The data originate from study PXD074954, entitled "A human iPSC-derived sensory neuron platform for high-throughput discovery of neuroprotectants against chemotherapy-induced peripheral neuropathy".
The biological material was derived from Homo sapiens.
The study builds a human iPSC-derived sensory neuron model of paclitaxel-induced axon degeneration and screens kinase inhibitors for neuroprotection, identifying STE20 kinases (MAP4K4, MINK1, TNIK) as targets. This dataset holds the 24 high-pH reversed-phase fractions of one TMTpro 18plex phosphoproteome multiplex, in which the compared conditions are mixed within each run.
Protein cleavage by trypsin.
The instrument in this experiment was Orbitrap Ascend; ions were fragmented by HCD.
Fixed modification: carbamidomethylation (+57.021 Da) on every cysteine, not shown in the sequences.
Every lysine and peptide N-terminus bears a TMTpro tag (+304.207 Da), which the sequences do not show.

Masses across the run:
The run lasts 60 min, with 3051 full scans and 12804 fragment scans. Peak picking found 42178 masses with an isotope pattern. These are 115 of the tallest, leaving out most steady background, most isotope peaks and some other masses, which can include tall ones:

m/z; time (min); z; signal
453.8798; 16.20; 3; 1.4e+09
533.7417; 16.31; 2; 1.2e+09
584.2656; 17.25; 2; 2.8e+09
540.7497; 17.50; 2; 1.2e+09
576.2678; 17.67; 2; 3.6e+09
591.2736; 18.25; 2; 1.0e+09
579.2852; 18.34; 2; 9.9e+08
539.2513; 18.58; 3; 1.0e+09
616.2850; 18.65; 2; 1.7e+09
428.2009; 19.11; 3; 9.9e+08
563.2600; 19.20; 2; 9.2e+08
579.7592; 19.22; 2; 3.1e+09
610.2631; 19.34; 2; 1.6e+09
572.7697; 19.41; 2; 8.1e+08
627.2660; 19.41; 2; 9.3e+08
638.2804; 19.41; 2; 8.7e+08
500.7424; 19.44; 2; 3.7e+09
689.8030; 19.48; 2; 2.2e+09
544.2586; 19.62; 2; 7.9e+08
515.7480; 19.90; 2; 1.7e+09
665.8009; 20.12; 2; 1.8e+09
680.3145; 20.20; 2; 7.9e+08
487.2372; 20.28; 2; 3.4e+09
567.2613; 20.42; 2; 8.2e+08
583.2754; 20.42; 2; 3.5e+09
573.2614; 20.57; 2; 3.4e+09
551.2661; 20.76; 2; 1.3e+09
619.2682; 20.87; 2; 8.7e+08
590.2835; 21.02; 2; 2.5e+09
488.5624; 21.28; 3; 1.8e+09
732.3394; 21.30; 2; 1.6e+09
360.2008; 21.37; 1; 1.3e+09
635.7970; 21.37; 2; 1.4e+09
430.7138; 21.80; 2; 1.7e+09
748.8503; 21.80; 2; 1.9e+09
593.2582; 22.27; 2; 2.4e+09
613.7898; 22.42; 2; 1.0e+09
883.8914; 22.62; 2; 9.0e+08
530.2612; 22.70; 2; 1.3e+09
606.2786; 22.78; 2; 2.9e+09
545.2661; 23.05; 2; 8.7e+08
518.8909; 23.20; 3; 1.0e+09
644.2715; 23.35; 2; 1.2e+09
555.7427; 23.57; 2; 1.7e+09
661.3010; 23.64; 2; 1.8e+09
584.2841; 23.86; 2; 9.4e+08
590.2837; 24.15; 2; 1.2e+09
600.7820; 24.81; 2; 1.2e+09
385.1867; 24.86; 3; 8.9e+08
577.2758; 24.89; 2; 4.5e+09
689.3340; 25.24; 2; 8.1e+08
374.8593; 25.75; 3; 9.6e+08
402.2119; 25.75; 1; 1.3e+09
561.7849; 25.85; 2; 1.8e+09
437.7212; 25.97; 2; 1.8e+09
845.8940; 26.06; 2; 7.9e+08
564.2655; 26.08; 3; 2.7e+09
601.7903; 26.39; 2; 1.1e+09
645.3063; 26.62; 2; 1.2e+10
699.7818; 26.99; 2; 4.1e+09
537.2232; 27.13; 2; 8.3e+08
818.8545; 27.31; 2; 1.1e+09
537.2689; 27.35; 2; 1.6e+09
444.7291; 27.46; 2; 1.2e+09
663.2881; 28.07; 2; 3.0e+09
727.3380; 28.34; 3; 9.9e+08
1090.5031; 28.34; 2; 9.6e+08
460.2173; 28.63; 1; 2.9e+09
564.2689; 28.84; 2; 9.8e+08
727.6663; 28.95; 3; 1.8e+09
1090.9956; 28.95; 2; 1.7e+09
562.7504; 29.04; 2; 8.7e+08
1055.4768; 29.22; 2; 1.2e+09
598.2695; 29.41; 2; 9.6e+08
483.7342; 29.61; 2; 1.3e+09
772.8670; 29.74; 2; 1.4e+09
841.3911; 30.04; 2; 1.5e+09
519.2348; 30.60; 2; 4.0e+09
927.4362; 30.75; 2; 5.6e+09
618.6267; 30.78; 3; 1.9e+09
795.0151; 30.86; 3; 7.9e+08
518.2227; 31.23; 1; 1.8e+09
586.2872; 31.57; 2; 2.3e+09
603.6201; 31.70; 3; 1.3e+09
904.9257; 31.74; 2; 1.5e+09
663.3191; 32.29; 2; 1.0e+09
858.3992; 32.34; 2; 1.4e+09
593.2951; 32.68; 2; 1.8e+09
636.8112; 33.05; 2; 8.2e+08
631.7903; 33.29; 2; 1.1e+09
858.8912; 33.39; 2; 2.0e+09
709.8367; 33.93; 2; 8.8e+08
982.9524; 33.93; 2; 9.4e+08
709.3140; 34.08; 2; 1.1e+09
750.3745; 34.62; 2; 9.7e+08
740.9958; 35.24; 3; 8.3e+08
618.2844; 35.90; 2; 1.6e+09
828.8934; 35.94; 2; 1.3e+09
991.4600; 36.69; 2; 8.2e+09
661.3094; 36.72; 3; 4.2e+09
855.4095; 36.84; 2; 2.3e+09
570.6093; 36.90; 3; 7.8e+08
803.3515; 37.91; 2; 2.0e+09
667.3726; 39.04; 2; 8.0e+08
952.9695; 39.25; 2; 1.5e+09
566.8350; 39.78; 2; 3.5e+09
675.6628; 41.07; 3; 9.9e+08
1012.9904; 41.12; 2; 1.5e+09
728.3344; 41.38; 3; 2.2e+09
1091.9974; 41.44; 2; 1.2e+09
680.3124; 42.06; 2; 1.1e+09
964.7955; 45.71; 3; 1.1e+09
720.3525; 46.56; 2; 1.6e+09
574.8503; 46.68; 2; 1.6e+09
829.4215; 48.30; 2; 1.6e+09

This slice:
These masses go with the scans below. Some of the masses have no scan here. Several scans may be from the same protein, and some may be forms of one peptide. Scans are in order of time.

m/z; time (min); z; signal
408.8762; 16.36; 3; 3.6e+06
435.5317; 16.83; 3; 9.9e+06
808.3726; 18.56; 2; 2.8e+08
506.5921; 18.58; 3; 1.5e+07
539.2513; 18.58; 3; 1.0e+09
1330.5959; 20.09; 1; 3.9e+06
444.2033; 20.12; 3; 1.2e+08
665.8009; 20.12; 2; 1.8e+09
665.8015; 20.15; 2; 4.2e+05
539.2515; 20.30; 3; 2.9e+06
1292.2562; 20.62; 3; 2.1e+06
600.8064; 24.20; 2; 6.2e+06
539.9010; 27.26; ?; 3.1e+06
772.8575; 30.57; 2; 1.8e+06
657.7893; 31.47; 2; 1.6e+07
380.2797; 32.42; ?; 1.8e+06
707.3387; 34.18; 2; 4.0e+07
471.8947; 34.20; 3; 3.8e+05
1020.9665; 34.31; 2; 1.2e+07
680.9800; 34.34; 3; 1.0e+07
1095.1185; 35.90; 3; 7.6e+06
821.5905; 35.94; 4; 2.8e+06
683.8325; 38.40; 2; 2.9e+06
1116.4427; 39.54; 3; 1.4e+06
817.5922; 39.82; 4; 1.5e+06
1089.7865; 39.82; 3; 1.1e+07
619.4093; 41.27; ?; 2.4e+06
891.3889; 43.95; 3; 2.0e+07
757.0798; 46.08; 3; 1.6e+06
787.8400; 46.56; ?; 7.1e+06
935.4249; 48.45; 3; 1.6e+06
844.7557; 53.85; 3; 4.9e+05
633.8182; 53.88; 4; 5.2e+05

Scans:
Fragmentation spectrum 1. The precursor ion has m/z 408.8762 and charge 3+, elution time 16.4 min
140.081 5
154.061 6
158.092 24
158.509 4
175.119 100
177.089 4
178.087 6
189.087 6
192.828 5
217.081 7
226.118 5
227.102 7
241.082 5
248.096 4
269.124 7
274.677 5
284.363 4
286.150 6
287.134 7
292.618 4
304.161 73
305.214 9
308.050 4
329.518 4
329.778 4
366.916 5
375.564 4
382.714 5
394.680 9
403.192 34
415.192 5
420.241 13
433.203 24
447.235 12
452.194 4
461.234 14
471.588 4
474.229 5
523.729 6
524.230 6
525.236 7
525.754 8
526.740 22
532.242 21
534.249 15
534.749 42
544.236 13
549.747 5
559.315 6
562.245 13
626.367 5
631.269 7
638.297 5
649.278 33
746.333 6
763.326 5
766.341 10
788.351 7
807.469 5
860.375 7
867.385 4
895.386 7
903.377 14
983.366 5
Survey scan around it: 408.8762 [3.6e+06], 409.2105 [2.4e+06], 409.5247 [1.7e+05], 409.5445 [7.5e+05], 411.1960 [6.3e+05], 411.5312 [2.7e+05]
What each peak is: 175.119 = y1 +R, 304.161 = y2 +E, 433.203 = y3 +E, 562.245 = y4 +E, 649.278 = y5 +S, 403.192 = y6²⁺ +R, 420.241 = b1 +D, 461.234 = b5²⁺, 525.754 = b6²⁺ +E, 158.092 = y1-NH3, 286.150 = y2-H2O, 287.134 = y2-NH3, 415.192 = y3-H2O, 544.236 = y4-H2O, 631.269 = y5-H2O, 788.351 = y6-NH3, 394.680 = y6-NH3²⁺, 559.315 = b2-NH3, 189.087 = internal SE-CO, 217.081 = internal SE, 305.214 = intact tag
ID: DRSEEER (firm)

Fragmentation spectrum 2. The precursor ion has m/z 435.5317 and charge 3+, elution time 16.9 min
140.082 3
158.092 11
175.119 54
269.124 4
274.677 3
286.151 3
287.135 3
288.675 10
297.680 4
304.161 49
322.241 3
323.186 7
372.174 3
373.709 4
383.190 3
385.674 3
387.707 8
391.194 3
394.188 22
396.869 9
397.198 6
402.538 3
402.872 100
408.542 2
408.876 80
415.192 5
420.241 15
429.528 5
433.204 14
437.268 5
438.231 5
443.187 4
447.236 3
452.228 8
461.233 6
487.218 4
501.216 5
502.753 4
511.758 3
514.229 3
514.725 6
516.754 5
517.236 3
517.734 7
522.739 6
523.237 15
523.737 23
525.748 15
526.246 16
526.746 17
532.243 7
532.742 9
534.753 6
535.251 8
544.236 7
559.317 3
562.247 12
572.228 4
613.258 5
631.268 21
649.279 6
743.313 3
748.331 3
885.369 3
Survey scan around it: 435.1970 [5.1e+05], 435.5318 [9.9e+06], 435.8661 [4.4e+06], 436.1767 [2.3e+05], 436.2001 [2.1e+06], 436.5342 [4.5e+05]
Against scan 1, the neutral mass is about 79.97 Da heavier. Shared peaks include that scan's b1, y1, y2, y3 and y4. Moved by the same mass, divided by the ion's charge: scan 1's b5²⁺ to 501.216.
What each peak is: 175.119 = y1 +R, 304.161 = y2 +E, 433.204 = y3 +E, 562.247 = y4 +E, 420.241 = b1 +D, 288.675 = b2²⁺ +R, 372.174 = b3²⁺ +S(+79.97), 501.216 = b5²⁺ +EE, 158.092 = y1-NH3, 286.151 = y2-H2O, 287.135 = y2-NH3, 415.192 = y3-H2O, 544.236 = y4-H2O, 631.268 = y5-H3PO4, 394.188 = y6-H3PO4²⁺, 559.317 = b2-NH3, 323.186 = b3-H3PO4²⁺, 387.707 = b4-H3PO4²⁺, 452.228 = b5-H3PO4²⁺, 516.754 = b6-H3PO4²⁺, 402.872 = parent-H3PO4³⁺, 429.528 = parent-H2O³⁺
ID: DRS(+79.97)EEER (firm)

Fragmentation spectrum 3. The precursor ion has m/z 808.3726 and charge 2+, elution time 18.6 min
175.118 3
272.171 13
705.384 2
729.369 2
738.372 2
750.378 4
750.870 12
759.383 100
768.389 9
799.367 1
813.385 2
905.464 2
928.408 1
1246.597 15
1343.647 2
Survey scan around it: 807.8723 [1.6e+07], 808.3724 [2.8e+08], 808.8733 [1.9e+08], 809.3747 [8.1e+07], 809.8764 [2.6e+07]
What each peak is: 175.118 = y1 +R, 272.171 = y2 +P, 705.384 = b3 +ERD, 905.464 = b5 +AE, 813.385 = y8-H3PO4, 928.408 = y9-H3PO4, 1246.597 = b9-H3PO4, 1343.647 = b10-H3PO4, 759.383 = parent-H3PO4²⁺, 799.367 = parent-H2O²⁺
ID: ERDAEQSGS(+79.97)PR (good) / ERDAEQS(+79.97)GSPR (speculative)
The doubt is over which residue is modified.

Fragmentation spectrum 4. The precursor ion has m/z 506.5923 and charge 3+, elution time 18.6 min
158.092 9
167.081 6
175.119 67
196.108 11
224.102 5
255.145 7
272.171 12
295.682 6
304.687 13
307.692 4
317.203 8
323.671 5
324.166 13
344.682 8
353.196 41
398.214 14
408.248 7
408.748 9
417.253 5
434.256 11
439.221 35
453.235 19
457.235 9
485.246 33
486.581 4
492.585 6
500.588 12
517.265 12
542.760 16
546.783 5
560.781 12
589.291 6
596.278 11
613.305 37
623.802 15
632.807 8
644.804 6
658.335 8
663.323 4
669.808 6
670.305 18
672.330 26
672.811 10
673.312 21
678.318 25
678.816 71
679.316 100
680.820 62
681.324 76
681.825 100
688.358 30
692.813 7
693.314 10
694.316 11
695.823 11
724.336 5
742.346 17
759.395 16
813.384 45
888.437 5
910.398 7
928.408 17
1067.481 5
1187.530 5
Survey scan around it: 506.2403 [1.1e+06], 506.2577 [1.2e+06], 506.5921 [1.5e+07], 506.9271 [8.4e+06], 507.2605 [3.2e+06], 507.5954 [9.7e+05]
What each peak is: 175.119 = y1 +R, 272.171 = y2 +P, 398.214 = y4 +GS(-18.01), 485.246 = y5 +S, 613.305 = y6 +Q, 742.346 = y7 +E, 813.384 = y8 +A, 928.408 = y9 +D, 542.760 = y10²⁺ +R, 434.256 = b1 +E, 295.682 = b2²⁺ +R, 353.196 = b3²⁺ +D, 453.235 = b5²⁺ +AE, 517.265 = b6²⁺ +Q, 560.781 = b7²⁺ +S, 589.291 = b8²⁺ +G, 623.802 = b9²⁺ +S(-18.01), 672.330 = b10²⁺ +P, 158.092 = y1-NH3, 255.145 = y2-NH3, 324.166 = y3-NH3, 596.278 = y6-NH3, 724.336 = y7-H2O, 910.398 = y9-H2O, 1067.481 = y10-NH3, 688.358 = b3-NH3, 344.682 = b3-NH3²⁺, 759.395 = b4-NH3, 888.437 = b5-NH3, 663.323 = b10-H2O²⁺, 500.588 = parent-H2O³⁺, 167.081 = internal S(-18.01)P, 224.102 = internal GS(-18.01)P
ID: ERDAEQSGS(-18.01)PR (good)

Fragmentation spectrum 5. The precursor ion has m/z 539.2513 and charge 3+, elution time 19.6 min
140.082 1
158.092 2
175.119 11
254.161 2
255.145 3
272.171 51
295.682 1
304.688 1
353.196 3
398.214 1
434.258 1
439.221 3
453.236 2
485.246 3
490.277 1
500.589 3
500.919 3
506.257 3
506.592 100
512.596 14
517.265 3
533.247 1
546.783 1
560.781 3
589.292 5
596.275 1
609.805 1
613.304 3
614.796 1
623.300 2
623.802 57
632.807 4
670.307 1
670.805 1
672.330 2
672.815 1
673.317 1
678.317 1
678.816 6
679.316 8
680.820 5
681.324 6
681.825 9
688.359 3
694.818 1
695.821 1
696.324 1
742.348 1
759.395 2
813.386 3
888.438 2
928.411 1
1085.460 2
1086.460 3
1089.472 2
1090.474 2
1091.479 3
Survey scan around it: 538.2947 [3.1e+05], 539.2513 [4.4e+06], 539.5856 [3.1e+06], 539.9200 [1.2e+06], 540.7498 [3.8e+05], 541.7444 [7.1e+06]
Against scan 4, this peptide measures about 97.98 Da heavier. Shared peaks include scan 4's b2²⁺, b3²⁺, b5²⁺, b6²⁺, b7²⁺, b8²⁺, y1 and y2.
What each peak is: 175.119 = y1 +R, 272.171 = y2 +P, 434.258 = b1 +E, 295.682 = b2²⁺ +R, 353.196 = b3²⁺ +D, 453.236 = b5²⁺ +AE, 517.265 = b6²⁺ +Q, 560.781 = b7²⁺ +S, 589.292 = b8²⁺ +G, 158.092 = y1-NH3, 254.161 = y2-H2O, 255.145 = y2-NH3, 398.214 = y4-H3PO4, 485.246 = y5-H3PO4, 613.304 = y6-H3PO4, 742.348 = y7-H3PO4, 813.386 = y8-H3PO4, 928.411 = y9-H3PO4, 688.359 = b3-NH3, 759.395 = b4-NH3, 888.438 = b5-NH3, 623.802 = b9-H3PO4²⁺, 672.330 = b10-H3PO4²⁺, 506.592 = parent-H3PO4³⁺, 533.247 = parent-H2O³⁺
ID: ERDAEQSGS(+79.97)PR (firm)

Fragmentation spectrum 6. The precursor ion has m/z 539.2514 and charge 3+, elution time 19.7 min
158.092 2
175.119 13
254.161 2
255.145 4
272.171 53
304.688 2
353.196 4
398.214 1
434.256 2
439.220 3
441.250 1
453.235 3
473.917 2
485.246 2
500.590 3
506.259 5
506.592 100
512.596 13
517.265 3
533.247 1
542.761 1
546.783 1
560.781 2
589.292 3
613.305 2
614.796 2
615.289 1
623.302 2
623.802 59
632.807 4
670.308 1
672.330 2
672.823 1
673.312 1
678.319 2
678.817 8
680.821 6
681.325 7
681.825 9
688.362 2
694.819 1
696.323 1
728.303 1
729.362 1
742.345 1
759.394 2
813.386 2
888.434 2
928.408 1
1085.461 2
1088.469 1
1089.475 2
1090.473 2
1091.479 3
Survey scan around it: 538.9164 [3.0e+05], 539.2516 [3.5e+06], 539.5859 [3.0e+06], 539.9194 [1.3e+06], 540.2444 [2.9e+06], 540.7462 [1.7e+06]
The same precursor as scan 5 and at about the same time. Recurring here: that scan's b1, b3²⁺, b5²⁺, b6²⁺, b7²⁺, b8²⁺, y1 and y2.
What each peak is: 175.119 = y1 +R, 272.171 = y2 +P, 434.256 = b1 +E, 353.196 = b3²⁺ +RD, 453.235 = b5²⁺ +AE, 517.265 = b6²⁺ +Q, 560.781 = b7²⁺ +S, 589.292 = b8²⁺ +G, 158.092 = y1-NH3, 254.161 = y2-H2O, 255.145 = y2-NH3, 398.214 = y4-H3PO4, 485.246 = y5-H3PO4, 613.305 = y6-H3PO4, 742.345 = y7-H3PO4, 813.386 = y8-H3PO4, 928.408 = y9-H3PO4, 542.761 = y10-H3PO4²⁺, 688.362 = b3-NH3, 759.394 = b4-NH3, 888.434 = b5-NH3, 623.802 = b9-H3PO4²⁺, 672.330 = b10-H3PO4²⁺, 506.592 = parent-H3PO4³⁺, 533.247 = parent-H2O³⁺
ID: ERDAEQSGS(+79.97)PR (firm)

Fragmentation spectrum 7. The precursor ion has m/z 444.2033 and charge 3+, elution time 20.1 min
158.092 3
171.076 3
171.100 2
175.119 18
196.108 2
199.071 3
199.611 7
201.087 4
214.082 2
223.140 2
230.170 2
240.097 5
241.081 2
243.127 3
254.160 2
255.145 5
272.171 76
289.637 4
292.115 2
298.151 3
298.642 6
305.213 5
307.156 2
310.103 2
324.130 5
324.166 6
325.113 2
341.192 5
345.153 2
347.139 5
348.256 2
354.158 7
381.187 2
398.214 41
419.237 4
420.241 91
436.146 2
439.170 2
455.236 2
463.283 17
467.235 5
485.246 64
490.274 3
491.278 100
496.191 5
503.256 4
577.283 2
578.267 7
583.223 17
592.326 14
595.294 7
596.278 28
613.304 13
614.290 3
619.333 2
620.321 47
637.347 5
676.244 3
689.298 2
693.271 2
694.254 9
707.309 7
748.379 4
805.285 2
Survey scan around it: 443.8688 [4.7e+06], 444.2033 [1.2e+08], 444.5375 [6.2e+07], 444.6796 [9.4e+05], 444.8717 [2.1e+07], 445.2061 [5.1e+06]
Relative to scan 3, the neutral mass is about 285.14 Da lighter. Shared peaks include scan 3's y1 and y2. Moved by the same mass: scan 3's b3 to 420.241 (b1 here), b5 to 620.321 (b3 here).
What each peak is: 175.119 = y1 +R, 272.171 = y2 +P, 439.170 = y3 +S(+79.97), 496.191 = y4 +G, 583.223 = y5 +S, 292.115 = y5²⁺, 420.241 = b1 +D, 491.278 = b2 +A, 620.321 = b3 +E, 748.379 = b4 +Q, 158.092 = y1-NH3, 254.160 = y2-H2O, 255.145 = y2-NH3, 341.192 = y3-H3PO4, 171.100 = y3-H3PO4²⁺, 398.214 = y4-H3PO4, 199.611 = y4-H3PO4²⁺, 485.246 = y5-H3PO4, 243.127 = y5-H3PO4²⁺, 613.304 = y6-H3PO4, 693.271 = y6-H2O, 694.254 = y6-NH3, 307.156 = y6-H3PO4²⁺, 347.139 = y6-H2O²⁺, 463.283 = a2, 592.326 = a3, 201.087 = internal AE, 305.213 = intact tag
ID: DAEQSGS(+79.97)PR (firm)

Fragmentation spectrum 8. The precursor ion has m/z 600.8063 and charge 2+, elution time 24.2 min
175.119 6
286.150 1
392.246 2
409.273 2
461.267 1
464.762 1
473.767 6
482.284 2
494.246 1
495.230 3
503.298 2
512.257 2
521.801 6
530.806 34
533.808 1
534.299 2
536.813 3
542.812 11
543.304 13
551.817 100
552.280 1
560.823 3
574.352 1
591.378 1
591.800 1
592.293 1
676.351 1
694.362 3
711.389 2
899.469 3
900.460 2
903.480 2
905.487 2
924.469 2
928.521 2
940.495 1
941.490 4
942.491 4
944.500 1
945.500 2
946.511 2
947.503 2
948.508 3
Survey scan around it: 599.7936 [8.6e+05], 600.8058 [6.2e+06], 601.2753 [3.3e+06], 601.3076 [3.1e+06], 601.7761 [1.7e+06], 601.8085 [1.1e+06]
What each peak is: 175.119 = y1 +R, 543.304 = y4 +DRP, 392.246 = b1 +S, 711.389 = y6-H3PO4, 461.267 = b2-H3PO4, 928.521 = b6-H3PO4, 464.762 = b6-H3PO4²⁺, 551.817 = parent-H3PO4²⁺, 591.800 = parent-H2O²⁺, 592.293 = parent-NH3²⁺
ID: SS(+79.97)VDRPR (tentative)

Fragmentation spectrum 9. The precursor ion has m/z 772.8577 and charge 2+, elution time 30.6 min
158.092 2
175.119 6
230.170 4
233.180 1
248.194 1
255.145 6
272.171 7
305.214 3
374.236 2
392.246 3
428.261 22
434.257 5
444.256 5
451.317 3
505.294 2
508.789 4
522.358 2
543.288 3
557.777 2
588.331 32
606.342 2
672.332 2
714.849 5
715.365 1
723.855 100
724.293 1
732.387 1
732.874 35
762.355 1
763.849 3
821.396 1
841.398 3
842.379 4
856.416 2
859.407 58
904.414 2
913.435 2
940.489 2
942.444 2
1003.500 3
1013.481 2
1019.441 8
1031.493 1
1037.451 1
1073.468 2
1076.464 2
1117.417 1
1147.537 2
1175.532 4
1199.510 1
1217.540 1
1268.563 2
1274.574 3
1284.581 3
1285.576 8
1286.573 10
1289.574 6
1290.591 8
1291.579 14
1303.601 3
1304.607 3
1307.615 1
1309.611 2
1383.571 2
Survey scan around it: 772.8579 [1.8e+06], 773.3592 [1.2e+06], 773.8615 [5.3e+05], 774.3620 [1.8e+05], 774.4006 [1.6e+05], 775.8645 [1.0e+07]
What each peak is: 175.119 = y1 +R, 762.355 = y7, 859.407 = y8 +P, 434.257 = b1 +E, 505.294 = b2 +A, 158.092 = y1-NH3, 841.398 = y8-H2O, 842.379 = y8-NH3, 942.444 = y9-H3PO4, 1013.481 = y10-H3PO4, 588.331 = b3-H3PO4, 763.849 = parent-H2O²⁺, 305.214 = intact tag
ID: EAT(+79.97)PPVGCSSR (firm)

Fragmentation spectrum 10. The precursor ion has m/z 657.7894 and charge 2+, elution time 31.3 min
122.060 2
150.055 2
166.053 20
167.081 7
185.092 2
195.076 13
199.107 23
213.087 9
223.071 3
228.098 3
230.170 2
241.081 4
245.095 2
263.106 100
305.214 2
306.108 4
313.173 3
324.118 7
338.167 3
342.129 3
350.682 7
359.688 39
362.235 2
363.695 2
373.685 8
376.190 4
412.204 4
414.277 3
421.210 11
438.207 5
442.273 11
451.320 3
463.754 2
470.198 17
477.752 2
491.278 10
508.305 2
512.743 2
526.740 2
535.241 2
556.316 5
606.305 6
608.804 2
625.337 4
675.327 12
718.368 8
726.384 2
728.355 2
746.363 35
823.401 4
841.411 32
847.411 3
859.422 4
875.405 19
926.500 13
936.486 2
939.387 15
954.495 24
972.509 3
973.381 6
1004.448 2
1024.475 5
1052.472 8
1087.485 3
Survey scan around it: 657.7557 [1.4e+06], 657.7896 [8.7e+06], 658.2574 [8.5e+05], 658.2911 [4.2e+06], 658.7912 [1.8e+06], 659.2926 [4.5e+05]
What each peak is: 166.053 = y1 +M(+15.99), 263.106 = y2 +P, 376.190 = y3 +L, 442.273 = b1 +H, 556.316 = b2 +N, 939.387 = b5 +S(+79.97)TD, 470.198 = b5²⁺, 1052.472 = b6 +L, 526.740 = b6²⁺, 199.107 = y2-CH4SO, 245.095 = y2-H2O, 625.337 = b3-H3PO4, 726.384 = b4-H3PO4, 363.695 = b4-H3PO4²⁺, 841.411 = b5-H3PO4, 421.210 = b5-H3PO4²⁺, 954.495 = b6-H3PO4, 477.752 = b6-H3PO4²⁺, 414.277 = a1, 1024.475 = a6, 608.804 = parent-H3PO4²⁺, 305.214 = intact tag
ID: HNS(+79.97)TDLPM(+15.99) (good)

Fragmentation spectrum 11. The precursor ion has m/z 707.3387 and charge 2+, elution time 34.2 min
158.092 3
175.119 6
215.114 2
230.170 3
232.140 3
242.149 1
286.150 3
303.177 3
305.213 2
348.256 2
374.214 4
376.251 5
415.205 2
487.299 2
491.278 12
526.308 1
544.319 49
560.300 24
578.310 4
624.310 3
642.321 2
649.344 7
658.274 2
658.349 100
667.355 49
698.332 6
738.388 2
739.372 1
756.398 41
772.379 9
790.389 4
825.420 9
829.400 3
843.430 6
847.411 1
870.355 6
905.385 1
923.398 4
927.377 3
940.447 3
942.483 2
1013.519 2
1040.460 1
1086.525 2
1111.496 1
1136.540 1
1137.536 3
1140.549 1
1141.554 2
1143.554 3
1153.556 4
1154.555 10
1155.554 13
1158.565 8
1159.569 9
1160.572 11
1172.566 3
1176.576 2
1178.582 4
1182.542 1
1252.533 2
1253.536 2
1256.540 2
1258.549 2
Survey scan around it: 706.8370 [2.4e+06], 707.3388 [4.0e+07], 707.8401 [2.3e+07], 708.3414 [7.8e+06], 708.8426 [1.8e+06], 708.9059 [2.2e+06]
What each peak is: 175.119 = y1 +R, 232.140 = y2 +G, 303.177 = y3 +A, 374.214 = y4 +A, 487.299 = y5 +L, 544.319 = y6 +G, 756.398 = y8 +PD, 923.398 = y9 +S(+79.97), 376.251 = b1 +A, 491.278 = b2 +D, 658.274 = b3 +S(+79.97), 870.355 = b5 +PD, 927.377 = b6 +G, 1040.460 = b7 +L, 1111.496 = b8 +A, 1182.542 = b9 +A, 158.092 = y1-NH3, 215.114 = y2-NH3, 286.150 = y3-NH3, 642.321 = y7-NH3, 738.388 = y8-H2O, 739.372 = y8-NH3, 825.420 = y9-H3PO4, 905.385 = y9-H2O, 940.447 = y10-H3PO4, 560.300 = b3-H3PO4, 772.379 = b5-H3PO4, 829.400 = b6-H3PO4, 942.483 = b7-H3PO4, 1013.519 = b8-H3PO4, 348.256 = a1, 658.349 = parent-H3PO4²⁺, 698.332 = parent-H2O²⁺, 242.149 = internal GLA, 305.213 = intact tag
ID: ADS(+79.97)PDGLAAGR (firm)

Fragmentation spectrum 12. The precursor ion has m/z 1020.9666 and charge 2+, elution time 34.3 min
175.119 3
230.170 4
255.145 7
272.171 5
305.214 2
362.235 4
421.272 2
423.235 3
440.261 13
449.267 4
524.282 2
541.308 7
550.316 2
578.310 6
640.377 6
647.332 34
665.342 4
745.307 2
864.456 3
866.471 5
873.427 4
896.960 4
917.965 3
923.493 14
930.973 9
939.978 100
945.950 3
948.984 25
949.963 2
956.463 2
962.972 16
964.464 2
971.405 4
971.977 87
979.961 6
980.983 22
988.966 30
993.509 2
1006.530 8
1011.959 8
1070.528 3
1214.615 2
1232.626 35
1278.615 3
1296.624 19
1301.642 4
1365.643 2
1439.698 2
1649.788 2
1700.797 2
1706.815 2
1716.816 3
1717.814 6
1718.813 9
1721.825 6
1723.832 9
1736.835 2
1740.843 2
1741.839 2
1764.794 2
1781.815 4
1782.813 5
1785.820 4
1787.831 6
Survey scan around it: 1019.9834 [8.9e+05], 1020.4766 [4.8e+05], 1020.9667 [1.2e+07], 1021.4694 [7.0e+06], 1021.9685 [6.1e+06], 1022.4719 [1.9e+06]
What each peak is: 175.119 = y1 +R, 272.171 = y2 +P, 440.261 = y4 +PA, 541.308 = y5 +T, 640.377 = y6 +V, 866.471 = y8 +PE, 923.493 = y9 +G, 1070.528 = y10 +M(+15.99), 1296.624 = y12 +PE, 362.235 = b1 +G, 449.267 = b2 +S, 578.310 = b3 +E, 745.307 = b4 +S(+79.97), 971.405 = b6 +PE, 255.145 = y2-NH3, 423.235 = y4-NH3, 524.282 = y5-NH3, 1006.530 = y10-CH4SO, 1232.626 = y12-CH4SO, 1278.615 = y12-H2O, 1365.643 = y13-H3PO4, 647.332 = b4-H3PO4, 873.427 = b6-H3PO4, 421.272 = a2, 550.316 = a3, 971.977 = parent-H3PO4²⁺, 988.966 = parent-CH4SO²⁺, 1011.959 = parent-H2O²⁺, 305.214 = intact tag
ID: GSES(+79.97)PEM(+15.99)GPEVTPAPR (firm)

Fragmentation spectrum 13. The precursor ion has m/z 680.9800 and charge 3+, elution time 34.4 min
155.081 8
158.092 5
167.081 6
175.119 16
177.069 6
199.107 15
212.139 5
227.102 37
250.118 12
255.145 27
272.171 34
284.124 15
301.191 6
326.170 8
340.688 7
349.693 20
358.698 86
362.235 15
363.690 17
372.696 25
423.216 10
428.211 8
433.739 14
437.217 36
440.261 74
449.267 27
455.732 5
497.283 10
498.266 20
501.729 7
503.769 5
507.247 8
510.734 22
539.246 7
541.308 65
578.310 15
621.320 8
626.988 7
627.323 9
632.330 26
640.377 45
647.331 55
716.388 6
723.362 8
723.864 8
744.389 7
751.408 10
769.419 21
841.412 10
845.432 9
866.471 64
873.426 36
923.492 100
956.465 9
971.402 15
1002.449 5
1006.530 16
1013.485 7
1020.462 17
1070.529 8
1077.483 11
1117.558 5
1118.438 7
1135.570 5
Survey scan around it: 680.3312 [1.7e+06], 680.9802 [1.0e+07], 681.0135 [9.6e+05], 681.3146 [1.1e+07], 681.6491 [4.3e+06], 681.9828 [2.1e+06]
The same neutral mass as scan 12, in a different charge state and at about the same time. The peaks in common include that scan's y1, y2, y4, y5, y6, y8, y9 and y10.
What each peak is: 175.119 = y1 +R, 272.171 = y2 +P, 440.261 = y4 +PA, 541.308 = y5 +T, 640.377 = y6 +V, 769.419 = y7 +E, 866.471 = y8 +P, 433.739 = y8²⁺, 923.492 = y9 +G, 1070.529 = y10 +M(+15.99), 362.235 = b1 +G, 449.267 = b2 +S, 578.310 = b3 +E, 971.402 = b6 +S(+79.97)PE, 1118.438 = b7 +M(+15.99), 158.092 = y1-NH3, 255.145 = y2-NH3, 751.408 = y7-H2O, 1006.530 = y10-CH4SO, 1135.570 = y11-CH4SO, 647.331 = b4-H3PO4, 744.389 = b5-H3PO4, 873.426 = b6-H3PO4, 1020.462 = b7-H3PO4, 1077.483 = b8-H3PO4, 155.081 = internal GP, 199.107 = internal TP, 227.102 = internal PE, 284.124 = internal GPE, 326.170 = internal PEV
ID: GSES(+79.97)PEM(+15.99)GPEVTPAPR (firm)

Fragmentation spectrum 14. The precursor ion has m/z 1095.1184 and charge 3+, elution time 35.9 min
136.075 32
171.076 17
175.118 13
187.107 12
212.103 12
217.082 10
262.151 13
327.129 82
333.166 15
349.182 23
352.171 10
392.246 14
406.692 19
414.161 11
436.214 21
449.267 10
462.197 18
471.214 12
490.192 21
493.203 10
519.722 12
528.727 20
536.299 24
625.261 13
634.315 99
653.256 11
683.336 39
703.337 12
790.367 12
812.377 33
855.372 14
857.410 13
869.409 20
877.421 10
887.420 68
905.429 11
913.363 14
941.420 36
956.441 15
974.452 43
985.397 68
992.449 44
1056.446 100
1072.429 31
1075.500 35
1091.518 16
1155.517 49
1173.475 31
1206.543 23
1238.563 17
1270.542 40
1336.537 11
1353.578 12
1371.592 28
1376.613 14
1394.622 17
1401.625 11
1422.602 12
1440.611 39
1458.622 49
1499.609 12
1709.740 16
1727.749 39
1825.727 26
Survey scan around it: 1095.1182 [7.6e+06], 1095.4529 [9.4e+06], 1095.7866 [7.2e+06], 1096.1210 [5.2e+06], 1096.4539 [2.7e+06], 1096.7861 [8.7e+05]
What each peak is: 175.118 = y1 +R, 262.151 = y2 +S, 349.182 = y3 +S, 436.214 = y4 +S, 634.315 = y6 +PT, 985.397 = y9 +PSS(+79.97), 493.203 = y9²⁺, 1072.429 = y10 +S, 1173.475 = y11 +T, 1336.537 = y12 +Y, 1499.609 = y13 +Y, 1825.727 = y17, 913.363 = y17²⁺, 392.246 = b1 +S, 449.267 = b2 +G, 536.299 = b3 +S, 683.336 = b4 +M(+15.99), 812.377 = b5 +E, 941.420 = b6 +E, 1056.446 = b7 +D, 1155.517 = b8 +V, 1270.542 = b9 +D, 1371.592 = b10 +T, 1458.622 = b11 +S, 703.337 = y7-H3PO4, 352.171 = y7-H3PO4²⁺, 790.367 = y8-H3PO4, 887.420 = y9-H3PO4, 974.452 = y10-H3PO4, 1075.500 = y11-H3PO4, 1238.563 = y12-H3PO4, 1401.625 = y13-H3PO4, 1727.749 = y17-H3PO4, 877.421 = b6-CH4SO, 992.449 = b7-CH4SO, 1091.518 = b8-CH4SO, 1206.543 = b9-CH4SO, 1353.578 = b10-H2O, 1394.622 = b11-CH4SO, 1440.611 = b11-H2O, 212.103 = internal PGG, 217.082 = internal DT, 327.129 = internal PGGD, 490.192 = internal PGGDY, 653.256 = internal PGGDYY, 136.075 = immonium Y
ID: SGSM(+15.99)EEDVDTSPGGDYYTSPSS(+79.97)PTSSSR (firm)

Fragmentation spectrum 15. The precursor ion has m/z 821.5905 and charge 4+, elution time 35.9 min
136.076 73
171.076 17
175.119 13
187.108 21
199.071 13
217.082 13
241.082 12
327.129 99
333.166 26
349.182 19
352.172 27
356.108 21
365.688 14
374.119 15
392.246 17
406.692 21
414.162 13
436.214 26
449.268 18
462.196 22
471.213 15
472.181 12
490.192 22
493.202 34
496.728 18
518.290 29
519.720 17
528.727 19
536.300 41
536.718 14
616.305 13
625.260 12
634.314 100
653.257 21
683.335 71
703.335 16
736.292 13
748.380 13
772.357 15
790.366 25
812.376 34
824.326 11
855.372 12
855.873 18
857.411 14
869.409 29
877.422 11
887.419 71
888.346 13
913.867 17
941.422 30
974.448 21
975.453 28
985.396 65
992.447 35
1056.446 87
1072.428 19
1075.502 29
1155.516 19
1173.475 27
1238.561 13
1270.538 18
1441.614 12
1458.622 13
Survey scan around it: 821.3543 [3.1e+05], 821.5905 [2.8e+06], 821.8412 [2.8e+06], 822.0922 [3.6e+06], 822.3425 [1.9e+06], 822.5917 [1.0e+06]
The same neutral mass as scan 14, in a different charge state and at about the same time. Recurring here: that scan's y1, y3, y4, y6, y9, y9²⁺, y10 and y11.
What each peak is: 175.119 = y1 +R, 349.182 = y3 +SS, 436.214 = y4 +S, 634.314 = y6 +PT, 888.346 = y8 +SS(+79.97), 985.396 = y9 +P, 493.202 = y9²⁺, 1072.428 = y10 +S, 536.718 = y10²⁺, 1173.475 = y11 +T, 392.246 = b1 +S, 449.268 = b2 +G, 536.300 = b3 +S, 683.335 = b4 +M(+15.99), 812.376 = b5 +E, 941.422 = b6 +E, 1056.446 = b7 +D, 1155.516 = b8 +V, 1270.538 = b9 +D, 1458.622 = b11 +TS, 616.305 = y6-H2O, 703.335 = y7-H3PO4, 352.172 = y7-H3PO4²⁺, 790.366 = y8-H3PO4, 887.419 = y9-H3PO4, 974.448 = y10-H3PO4, 1075.502 = y11-H3PO4, 1238.561 = y12-H3PO4, 518.290 = b3-H2O, 748.380 = b5-CH4SO, 877.422 = b6-CH4SO, 992.447 = b7-CH4SO, 199.071 = internal DT-H2O, 217.082 = internal DT, 327.129 = internal PGGD, 356.108 = internal EED-H2O, 374.119 = internal EED, 490.192 = internal PGGDY, 653.257 = internal PGGDYY, 136.076 = immonium Y
ID: SGSM(+15.99)EEDVDTSPGGDYYTSPSS(+79.97)PTSSSR (firm)

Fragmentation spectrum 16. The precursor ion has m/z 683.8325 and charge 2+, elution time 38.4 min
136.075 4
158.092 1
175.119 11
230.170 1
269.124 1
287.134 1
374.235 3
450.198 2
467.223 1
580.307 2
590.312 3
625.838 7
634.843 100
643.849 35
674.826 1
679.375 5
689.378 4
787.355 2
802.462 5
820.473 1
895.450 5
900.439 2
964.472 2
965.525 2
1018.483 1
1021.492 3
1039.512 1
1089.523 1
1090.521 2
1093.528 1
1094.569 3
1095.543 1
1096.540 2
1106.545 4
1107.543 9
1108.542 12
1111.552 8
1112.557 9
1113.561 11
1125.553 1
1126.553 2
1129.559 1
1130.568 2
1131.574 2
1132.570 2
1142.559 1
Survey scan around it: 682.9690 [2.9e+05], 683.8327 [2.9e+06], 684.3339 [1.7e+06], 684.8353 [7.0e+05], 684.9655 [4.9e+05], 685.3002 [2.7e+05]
What each peak is: 175.119 = y1 +R, 467.223 = y3 +YE, 580.307 = y4 +L, 679.375 = y5 +V, 895.450 = y7 +SE, 787.355 = b4, 900.439 = b5 +L, 158.092 = y1-NH3, 287.134 = y2-NH3, 450.198 = y3-NH3, 590.312 = b3-H3PO4, 689.378 = b4-H3PO4, 802.462 = b5-H3PO4, 965.525 = b6-H3PO4, 1094.569 = b7-H3PO4, 634.843 = parent-H3PO4²⁺, 674.826 = parent-H2O²⁺, 136.075 = immonium Y
ID: S(+79.97)SEVLYER (firm)

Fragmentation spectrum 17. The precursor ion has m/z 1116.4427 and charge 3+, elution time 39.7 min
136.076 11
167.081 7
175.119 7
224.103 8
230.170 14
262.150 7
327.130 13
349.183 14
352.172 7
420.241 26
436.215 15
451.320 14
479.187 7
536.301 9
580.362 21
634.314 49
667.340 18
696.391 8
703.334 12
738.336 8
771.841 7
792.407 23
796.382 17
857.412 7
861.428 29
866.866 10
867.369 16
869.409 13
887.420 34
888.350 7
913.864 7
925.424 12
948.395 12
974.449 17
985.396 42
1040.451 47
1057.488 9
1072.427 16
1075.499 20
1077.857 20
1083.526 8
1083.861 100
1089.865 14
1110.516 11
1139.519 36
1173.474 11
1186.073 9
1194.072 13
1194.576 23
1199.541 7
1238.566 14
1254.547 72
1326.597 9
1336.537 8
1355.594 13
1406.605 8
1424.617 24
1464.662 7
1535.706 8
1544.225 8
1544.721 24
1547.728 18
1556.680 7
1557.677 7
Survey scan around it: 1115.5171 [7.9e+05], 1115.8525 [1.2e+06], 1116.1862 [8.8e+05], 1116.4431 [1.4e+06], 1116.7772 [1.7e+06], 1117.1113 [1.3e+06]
Compared with scan 14, this peptide measures about 63.97 Da heavier. The peaks in common include that scan's y2, y3, y4, y6, y9, y10, y11 and y12.
What each peak is: 175.119 = y1 +R, 262.150 = y2 +S, 349.183 = y3 +S, 436.215 = y4 +S, 634.314 = y6 +PT, 888.350 = y8 +SS(+79.97), 985.396 = y9 +P, 1072.427 = y10 +S, 1173.474 = y11 +T, 1336.537 = y12 +Y, 536.301 = b3 +SGS, 667.340 = b4 +M, 796.382 = b5 +E, 925.424 = b6 +E, 1040.451 = b7 +D, 1139.519 = b8 +V, 1254.547 = b9 +D, 1355.594 = b10 +T, 703.334 = y7-H3PO4, 352.172 = y7-H3PO4²⁺, 887.420 = y9-H3PO4, 974.449 = y10-H3PO4, 1075.499 = y11-H3PO4, 1238.566 = y12-H3PO4, 1424.617 = b11-H3PO4, 327.130 = internal PGGD, 136.076 = immonium Y
ID: SGSMEEDVDTS(+79.97)PGGDYYTSPSS(+79.97)PTSSSR (good)

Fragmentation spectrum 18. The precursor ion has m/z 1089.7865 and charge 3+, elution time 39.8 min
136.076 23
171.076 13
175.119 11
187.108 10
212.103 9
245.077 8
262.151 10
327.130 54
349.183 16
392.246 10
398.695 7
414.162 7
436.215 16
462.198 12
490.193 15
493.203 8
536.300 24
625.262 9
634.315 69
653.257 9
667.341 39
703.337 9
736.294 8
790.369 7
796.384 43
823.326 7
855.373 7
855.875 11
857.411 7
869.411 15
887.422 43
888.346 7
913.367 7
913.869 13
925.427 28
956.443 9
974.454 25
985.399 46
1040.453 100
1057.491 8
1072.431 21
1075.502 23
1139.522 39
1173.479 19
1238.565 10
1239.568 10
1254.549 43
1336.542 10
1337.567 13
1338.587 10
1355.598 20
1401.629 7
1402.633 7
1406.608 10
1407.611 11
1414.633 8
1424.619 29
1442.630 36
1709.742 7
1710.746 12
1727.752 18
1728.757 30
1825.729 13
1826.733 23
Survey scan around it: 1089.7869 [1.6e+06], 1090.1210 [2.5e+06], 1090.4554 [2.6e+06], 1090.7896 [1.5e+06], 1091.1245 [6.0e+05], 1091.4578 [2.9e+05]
Against scan 17, the neutral mass is about 79.97 Da lighter. The peaks in common include that scan's y3, y4, y6, y8, y9, y10, y11 and y12.
What each peak is: 175.119 = y1 +R, 262.151 = y2 +S, 349.183 = y3 +S, 436.215 = y4 +S, 634.315 = y6 +PT, 888.346 = y8 +SS(+79.97), 985.399 = y9 +P, 493.203 = y9²⁺, 1072.431 = y10 +S, 1173.479 = y11 +T, 1336.542 = y12 +Y, 1825.729 = y17, 913.367 = y17²⁺, 392.246 = b1 +S, 536.300 = b3 +GS, 667.341 = b4 +M, 796.384 = b5 +E, 925.427 = b6 +E, 1040.453 = b7 +D, 1139.522 = b8 +V, 1254.549 = b9 +D, 1355.598 = b10 +T, 1442.630 = b11 +S, 703.337 = y7-H3PO4, 790.369 = y8-H3PO4, 887.422 = y9-H3PO4, 974.454 = y10-H3PO4, 1075.502 = y11-H3PO4, 1238.565 = y12-H3PO4, 1401.629 = y13-H3PO4, 1727.752 = y17-H3PO4, 1424.619 = b11-H2O, 1414.633 = a11, 212.103 = internal PGG, 245.077 = internal ED, 327.130 = internal PGGD, 490.193 = internal PGGDY, 653.257 = internal PGGDYY, 136.076 = immonium Y, 913.869 = y17²⁺ iso1, 1239.568 = y12-H3PO4 iso1, 1402.633 = y13-H3PO4 iso1, 1728.757 = y17-H3PO4 iso1, 1826.733 = y17 iso1
ID: SGSMEEDVDTSPGGDYYTSPSS(+79.97)PTSSSR (good)

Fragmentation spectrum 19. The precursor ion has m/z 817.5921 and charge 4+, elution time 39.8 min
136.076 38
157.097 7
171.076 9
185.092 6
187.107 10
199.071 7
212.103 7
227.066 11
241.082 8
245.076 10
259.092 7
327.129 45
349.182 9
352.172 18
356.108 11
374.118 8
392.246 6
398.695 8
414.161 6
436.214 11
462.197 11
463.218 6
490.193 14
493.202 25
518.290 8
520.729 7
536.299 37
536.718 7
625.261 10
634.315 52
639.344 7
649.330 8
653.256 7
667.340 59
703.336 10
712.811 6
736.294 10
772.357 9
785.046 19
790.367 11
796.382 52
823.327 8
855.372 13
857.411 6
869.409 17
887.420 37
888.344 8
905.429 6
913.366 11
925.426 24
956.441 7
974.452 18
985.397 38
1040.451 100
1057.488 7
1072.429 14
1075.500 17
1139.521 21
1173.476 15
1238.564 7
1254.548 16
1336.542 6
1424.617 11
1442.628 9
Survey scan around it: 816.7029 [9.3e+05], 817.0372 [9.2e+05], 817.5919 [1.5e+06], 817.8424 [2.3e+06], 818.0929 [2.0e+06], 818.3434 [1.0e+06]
Same neutral mass as scan 18, at another charge and at about the same time. Recurring here: scan 18's y6, y8, y9, y9²⁺, y10, y11, y12 and y17²⁺.
What each peak is: 349.182 = y3 +SSR, 436.214 = y4 +S, 634.315 = y6 +PT, 888.344 = y8 +SS(+79.97), 985.397 = y9 +P, 493.202 = y9²⁺, 1072.429 = y10 +S, 536.718 = y10²⁺, 1173.476 = y11 +T, 1336.542 = y12 +Y, 913.366 = y17²⁺, 392.246 = b1 +S, 536.299 = b3 +GS, 667.340 = b4 +M, 796.382 = b5 +E, 925.426 = b6 +E, 1040.451 = b7 +D, 1139.521 = b8 +V, 1254.548 = b9 +D, 1442.628 = b11 +TS, 703.336 = y7-H3PO4, 352.172 = y7-H3PO4²⁺, 790.367 = y8-H3PO4, 887.420 = y9-H3PO4, 974.452 = y10-H3PO4, 1075.500 = y11-H3PO4, 1238.564 = y12-H3PO4, 518.290 = b3-H2O, 649.330 = b4-H2O, 1424.617 = b11-H2O, 639.344 = a4, 157.097 = internal SP-CO, 185.092 = internal SP, 212.103 = internal PGG, 227.066 = internal ED-H2O, 241.082 = internal EE-H2O, 245.076 = internal ED, 259.092 = internal EE, 327.129 = internal PGGD, 356.108 = internal EED-H2O, 374.118 = internal EED, 490.193 = internal PGGDY, 653.256 = internal PGGDYY, 136.076 = immonium Y
ID: SGSMEEDVDTSPGGDYYTSPSS(+79.97)PTSSSR (firm)

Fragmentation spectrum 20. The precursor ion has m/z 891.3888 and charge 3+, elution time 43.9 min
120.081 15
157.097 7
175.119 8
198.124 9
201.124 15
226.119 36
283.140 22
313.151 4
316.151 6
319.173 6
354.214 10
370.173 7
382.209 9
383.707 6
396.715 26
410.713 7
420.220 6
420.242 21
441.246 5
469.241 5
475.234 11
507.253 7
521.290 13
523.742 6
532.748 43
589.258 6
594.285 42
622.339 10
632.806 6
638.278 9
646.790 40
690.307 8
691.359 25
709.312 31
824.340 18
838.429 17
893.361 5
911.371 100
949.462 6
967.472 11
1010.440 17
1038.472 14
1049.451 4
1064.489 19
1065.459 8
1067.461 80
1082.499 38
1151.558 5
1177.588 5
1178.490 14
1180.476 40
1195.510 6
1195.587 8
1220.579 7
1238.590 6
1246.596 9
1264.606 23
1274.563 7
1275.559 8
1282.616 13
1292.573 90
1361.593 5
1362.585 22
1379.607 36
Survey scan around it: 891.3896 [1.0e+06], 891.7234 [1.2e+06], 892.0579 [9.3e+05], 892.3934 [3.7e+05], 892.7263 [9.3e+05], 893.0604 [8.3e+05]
What each peak is: 175.119 = y1 +R, 319.173 = y3 +GS, 420.220 = y4 +T, 507.253 = y5 +S, 594.285 = y6 +S, 709.312 = y7 +D, 824.340 = y8 +D, 911.371 = y9 +S, 1010.440 = y10 +V, 1067.461 = y11 +G, 1195.510 = y12 +Q, 1292.573 = y13 +P, 646.790 = y13²⁺, 1379.607 = y14 +S, 690.307 = y14²⁺, 420.242 = b1 +D, 521.290 = b2 +T, 622.339 = b3 +T, 1180.476 = b7, 893.361 = y9-H2O, 1049.451 = y11-H2O, 1178.490 = y12-NH3, 589.258 = y12-H2O²⁺, 1274.563 = y13-H2O, 638.278 = y13-NH3²⁺, 1361.593 = y14-H2O, 691.359 = b4-H3PO4, 838.429 = b5-H3PO4, 967.472 = b6-H3PO4, 1082.499 = b7-H3PO4, 1195.587 = b8-H3PO4, 1275.559 = b8-H2O, 1282.616 = b9-H3PO4, 1362.585 = b9-H2O, 157.097 = internal GV, 198.124 = internal PQ-CO, 201.124 = internal IS, 226.119 = internal PQ, 283.140 = internal PQG, 313.151 = internal SPQ, 316.151 = internal DIS, 370.173 = internal SPQG, 382.209 = internal PQGV, 469.241 = internal PQGVS, 120.081 = immonium F
ID: DTTS(+79.97)FEDISPQGVSDDSSTGSR (good)

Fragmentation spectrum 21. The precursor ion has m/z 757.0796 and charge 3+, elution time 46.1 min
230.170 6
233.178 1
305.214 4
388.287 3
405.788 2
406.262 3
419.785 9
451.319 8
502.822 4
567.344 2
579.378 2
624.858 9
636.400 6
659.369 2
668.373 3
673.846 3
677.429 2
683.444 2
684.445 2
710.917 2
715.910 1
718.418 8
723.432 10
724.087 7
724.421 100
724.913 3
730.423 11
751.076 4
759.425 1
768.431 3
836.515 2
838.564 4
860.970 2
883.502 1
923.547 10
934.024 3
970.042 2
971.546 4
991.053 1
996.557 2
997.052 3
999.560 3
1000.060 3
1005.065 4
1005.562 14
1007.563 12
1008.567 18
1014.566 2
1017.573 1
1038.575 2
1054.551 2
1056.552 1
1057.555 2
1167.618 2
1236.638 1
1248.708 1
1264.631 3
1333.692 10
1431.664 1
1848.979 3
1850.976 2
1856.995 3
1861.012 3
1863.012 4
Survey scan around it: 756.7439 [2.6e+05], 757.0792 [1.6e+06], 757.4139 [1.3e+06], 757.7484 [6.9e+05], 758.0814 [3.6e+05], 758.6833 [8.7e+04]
What each peak is: 451.319 = y1 +K, 579.378 = y2 +Q, 636.400 = y3 +G, 723.432 = y4 +S, 836.515 = y5 +L, 923.547 = y6 +S, 1038.575 = y7 +D, 1167.618 = y8 +E, 1431.664 = y10 +PS(+79.97), 406.262 = b1 +T, 838.564 = b2 +K, 419.785 = b2²⁺, 673.846 = b6²⁺, 1236.638 = y9-H3PO4, 1333.692 = y10-H3PO4, 883.502 = y11-H3PO4²⁺, 502.822 = b4-H3PO4²⁺, 567.344 = b5-H3PO4²⁺, 1248.708 = b6-H3PO4, 624.858 = b6-H3PO4²⁺, 668.373 = b7-H3PO4²⁺, 724.913 = b8-H3PO4²⁺, 768.431 = b9-H3PO4²⁺, 860.970 = b11-H3PO4²⁺, 724.421 = parent-H3PO4³⁺, 751.076 = parent-H2O³⁺, 305.214 = intact tag
ID: TKPS(+79.97)EDSLSGQK (firm)

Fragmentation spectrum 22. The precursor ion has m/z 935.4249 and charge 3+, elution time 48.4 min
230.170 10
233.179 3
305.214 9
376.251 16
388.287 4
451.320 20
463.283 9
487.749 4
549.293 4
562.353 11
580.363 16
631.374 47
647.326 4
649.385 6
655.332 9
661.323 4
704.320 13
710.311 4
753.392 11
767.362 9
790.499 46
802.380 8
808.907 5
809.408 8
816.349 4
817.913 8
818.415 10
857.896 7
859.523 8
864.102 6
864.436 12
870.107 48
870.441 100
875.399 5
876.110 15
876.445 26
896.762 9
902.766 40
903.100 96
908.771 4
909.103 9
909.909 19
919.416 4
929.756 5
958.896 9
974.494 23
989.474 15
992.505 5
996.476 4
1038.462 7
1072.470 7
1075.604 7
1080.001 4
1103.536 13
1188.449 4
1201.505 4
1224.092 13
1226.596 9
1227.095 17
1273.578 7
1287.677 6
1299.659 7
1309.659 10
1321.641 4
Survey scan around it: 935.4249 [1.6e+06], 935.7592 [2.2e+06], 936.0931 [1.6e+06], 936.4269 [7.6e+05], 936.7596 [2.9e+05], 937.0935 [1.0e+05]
What each peak is: none
ID: unassigned

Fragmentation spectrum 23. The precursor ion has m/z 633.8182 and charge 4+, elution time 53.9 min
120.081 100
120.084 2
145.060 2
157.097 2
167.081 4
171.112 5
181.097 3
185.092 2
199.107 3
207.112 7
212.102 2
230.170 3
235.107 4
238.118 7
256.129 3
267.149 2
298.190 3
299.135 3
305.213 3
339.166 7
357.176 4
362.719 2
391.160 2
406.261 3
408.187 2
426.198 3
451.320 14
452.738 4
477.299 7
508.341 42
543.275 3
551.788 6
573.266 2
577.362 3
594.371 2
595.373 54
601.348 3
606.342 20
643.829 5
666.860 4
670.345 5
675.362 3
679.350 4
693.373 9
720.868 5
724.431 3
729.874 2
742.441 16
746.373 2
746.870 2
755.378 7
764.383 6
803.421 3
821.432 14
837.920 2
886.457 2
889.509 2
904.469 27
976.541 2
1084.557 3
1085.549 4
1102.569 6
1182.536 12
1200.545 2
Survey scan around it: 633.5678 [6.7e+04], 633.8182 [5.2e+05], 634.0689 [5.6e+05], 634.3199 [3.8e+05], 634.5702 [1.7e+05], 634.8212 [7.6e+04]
What each peak is: 451.320 = y1 +K, 508.341 = y2 +G, 595.373 = y3 +S, 298.190 = y3²⁺, 742.441 = y4 +F, 889.509 = y5 +F, 976.541 = y6 +S, 666.860 = y10²⁺, 406.261 = b1 +T, 477.299 = b2 +A, 606.342 = b3 +E, 693.373 = b4 +S, 821.432 = b5 +Q, 1200.545 = b8 +T(+79.97)PT, 577.362 = y3-H2O, 724.431 = y4-H2O, 362.719 = y4-H2O²⁺, 675.362 = b4-H2O, 803.421 = b5-H2O, 904.469 = b6-H3PO4, 1102.569 = b8-H3PO4, 1182.536 = b8-H2O, 145.060 = internal SG, 157.097 = internal PS-CO, 167.081 = internal PS-H2O, 171.112 = internal PT-CO, 181.097 = internal PT-H2O, 185.092 = internal PS, 199.107 = internal PT, 207.112 = internal SF-CO, 235.107 = internal SF, 238.118 = internal PSA-H2O, 256.129 = internal PSA, 357.176 = internal TPSA, 120.081 = immonium F, 305.213 = intact tag
ID: TAESQT(+79.97)PTPSATSFFSGK (firm)

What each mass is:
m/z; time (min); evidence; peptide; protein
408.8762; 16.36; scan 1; DRSEEER; MSN
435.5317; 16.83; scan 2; DRS(+79.97)EEER; MSN
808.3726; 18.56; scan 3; ERDAEQSGS(+79.97)PR (site uncertain); NFIC
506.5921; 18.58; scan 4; ERDAEQSGS(-18.01)PR; NFIC
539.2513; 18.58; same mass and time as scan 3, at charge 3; ERDAEQSGS(+79.97)PR (site uncertain); NFIC
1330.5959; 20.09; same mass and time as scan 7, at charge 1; DAEQSGS(+79.97)PR; NFIC
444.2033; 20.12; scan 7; DAEQSGS(+79.97)PR; NFIC
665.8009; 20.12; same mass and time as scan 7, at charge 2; DAEQSGS(+79.97)PR; NFIC
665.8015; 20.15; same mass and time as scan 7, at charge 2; DAEQSGS(+79.97)PR; NFIC
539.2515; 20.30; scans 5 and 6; ERDAEQSGS(+79.97)PR; NFIC
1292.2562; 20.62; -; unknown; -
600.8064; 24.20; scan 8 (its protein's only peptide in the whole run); SS(+79.97)VDRPR (only a guess); SORBS3, if the peptide is right (rests on one peptide)
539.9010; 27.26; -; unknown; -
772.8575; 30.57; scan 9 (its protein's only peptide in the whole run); EAT(+79.97)PPVGCSSR; PCNX1 (rests on one peptide)
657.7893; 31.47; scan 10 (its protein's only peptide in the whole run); HNS(+79.97)TDLPM(+15.99); FRS2 (rests on one peptide)
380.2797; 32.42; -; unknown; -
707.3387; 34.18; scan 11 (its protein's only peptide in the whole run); ADS(+79.97)PDGLAAGR; KANK3 (rests on one peptide)
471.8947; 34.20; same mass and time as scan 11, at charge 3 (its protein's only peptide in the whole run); ADS(+79.97)PDGLAAGR; KANK3 (rests on one peptide)
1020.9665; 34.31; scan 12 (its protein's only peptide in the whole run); GSES(+79.97)PEM(+15.99)GPEVTPAPR; RFX5 (rests on one peptide)
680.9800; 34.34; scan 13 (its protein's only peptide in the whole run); GSES(+79.97)PEM(+15.99)GPEVTPAPR; RFX5 (rests on one peptide)
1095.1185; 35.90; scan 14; SGSM(+15.99)EEDVDTSPGGDYYTSPSS(+79.97)PTSSSR; NFIC
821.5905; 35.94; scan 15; SGSM(+15.99)EEDVDTSPGGDYYTSPSS(+79.97)PTSSSR; NFIC
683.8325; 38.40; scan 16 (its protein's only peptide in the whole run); S(+79.97)SEVLYER; CCDC120 (rests on one peptide)
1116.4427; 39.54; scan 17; SGSMEEDVDTS(+79.97)PGGDYYTSPSS(+79.97)PTSSSR; NFIC
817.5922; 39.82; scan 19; SGSMEEDVDTSPGGDYYTSPSS(+79.97)PTSSSR; NFIC
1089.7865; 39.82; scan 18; SGSMEEDVDTSPGGDYYTSPSS(+79.97)PTSSSR; NFIC
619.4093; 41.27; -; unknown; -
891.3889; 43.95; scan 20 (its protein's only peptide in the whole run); DTTS(+79.97)FEDISPQGVSDDSSTGSR; CCDC88A (rests on one peptide)
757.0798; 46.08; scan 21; TKPS(+79.97)EDSLSGQK; FXR2
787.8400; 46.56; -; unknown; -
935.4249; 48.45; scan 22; unknown; -
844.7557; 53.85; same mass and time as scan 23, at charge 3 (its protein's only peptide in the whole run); TAESQT(+79.97)PTPSATSFFSGK; ADAR (rests on one peptide)
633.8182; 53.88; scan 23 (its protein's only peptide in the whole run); TAESQT(+79.97)PTPSATSFFSGK; ADAR (rests on one peptide)

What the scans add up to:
- Scans 3, 4, 5, 6, 7, 14, 15, 17, 18 and 19: 3 peptides of Nuclear factor 1 C-type (NFIC, P08651). These scans cover residues 186-196 and 284-311 of its 508 residues.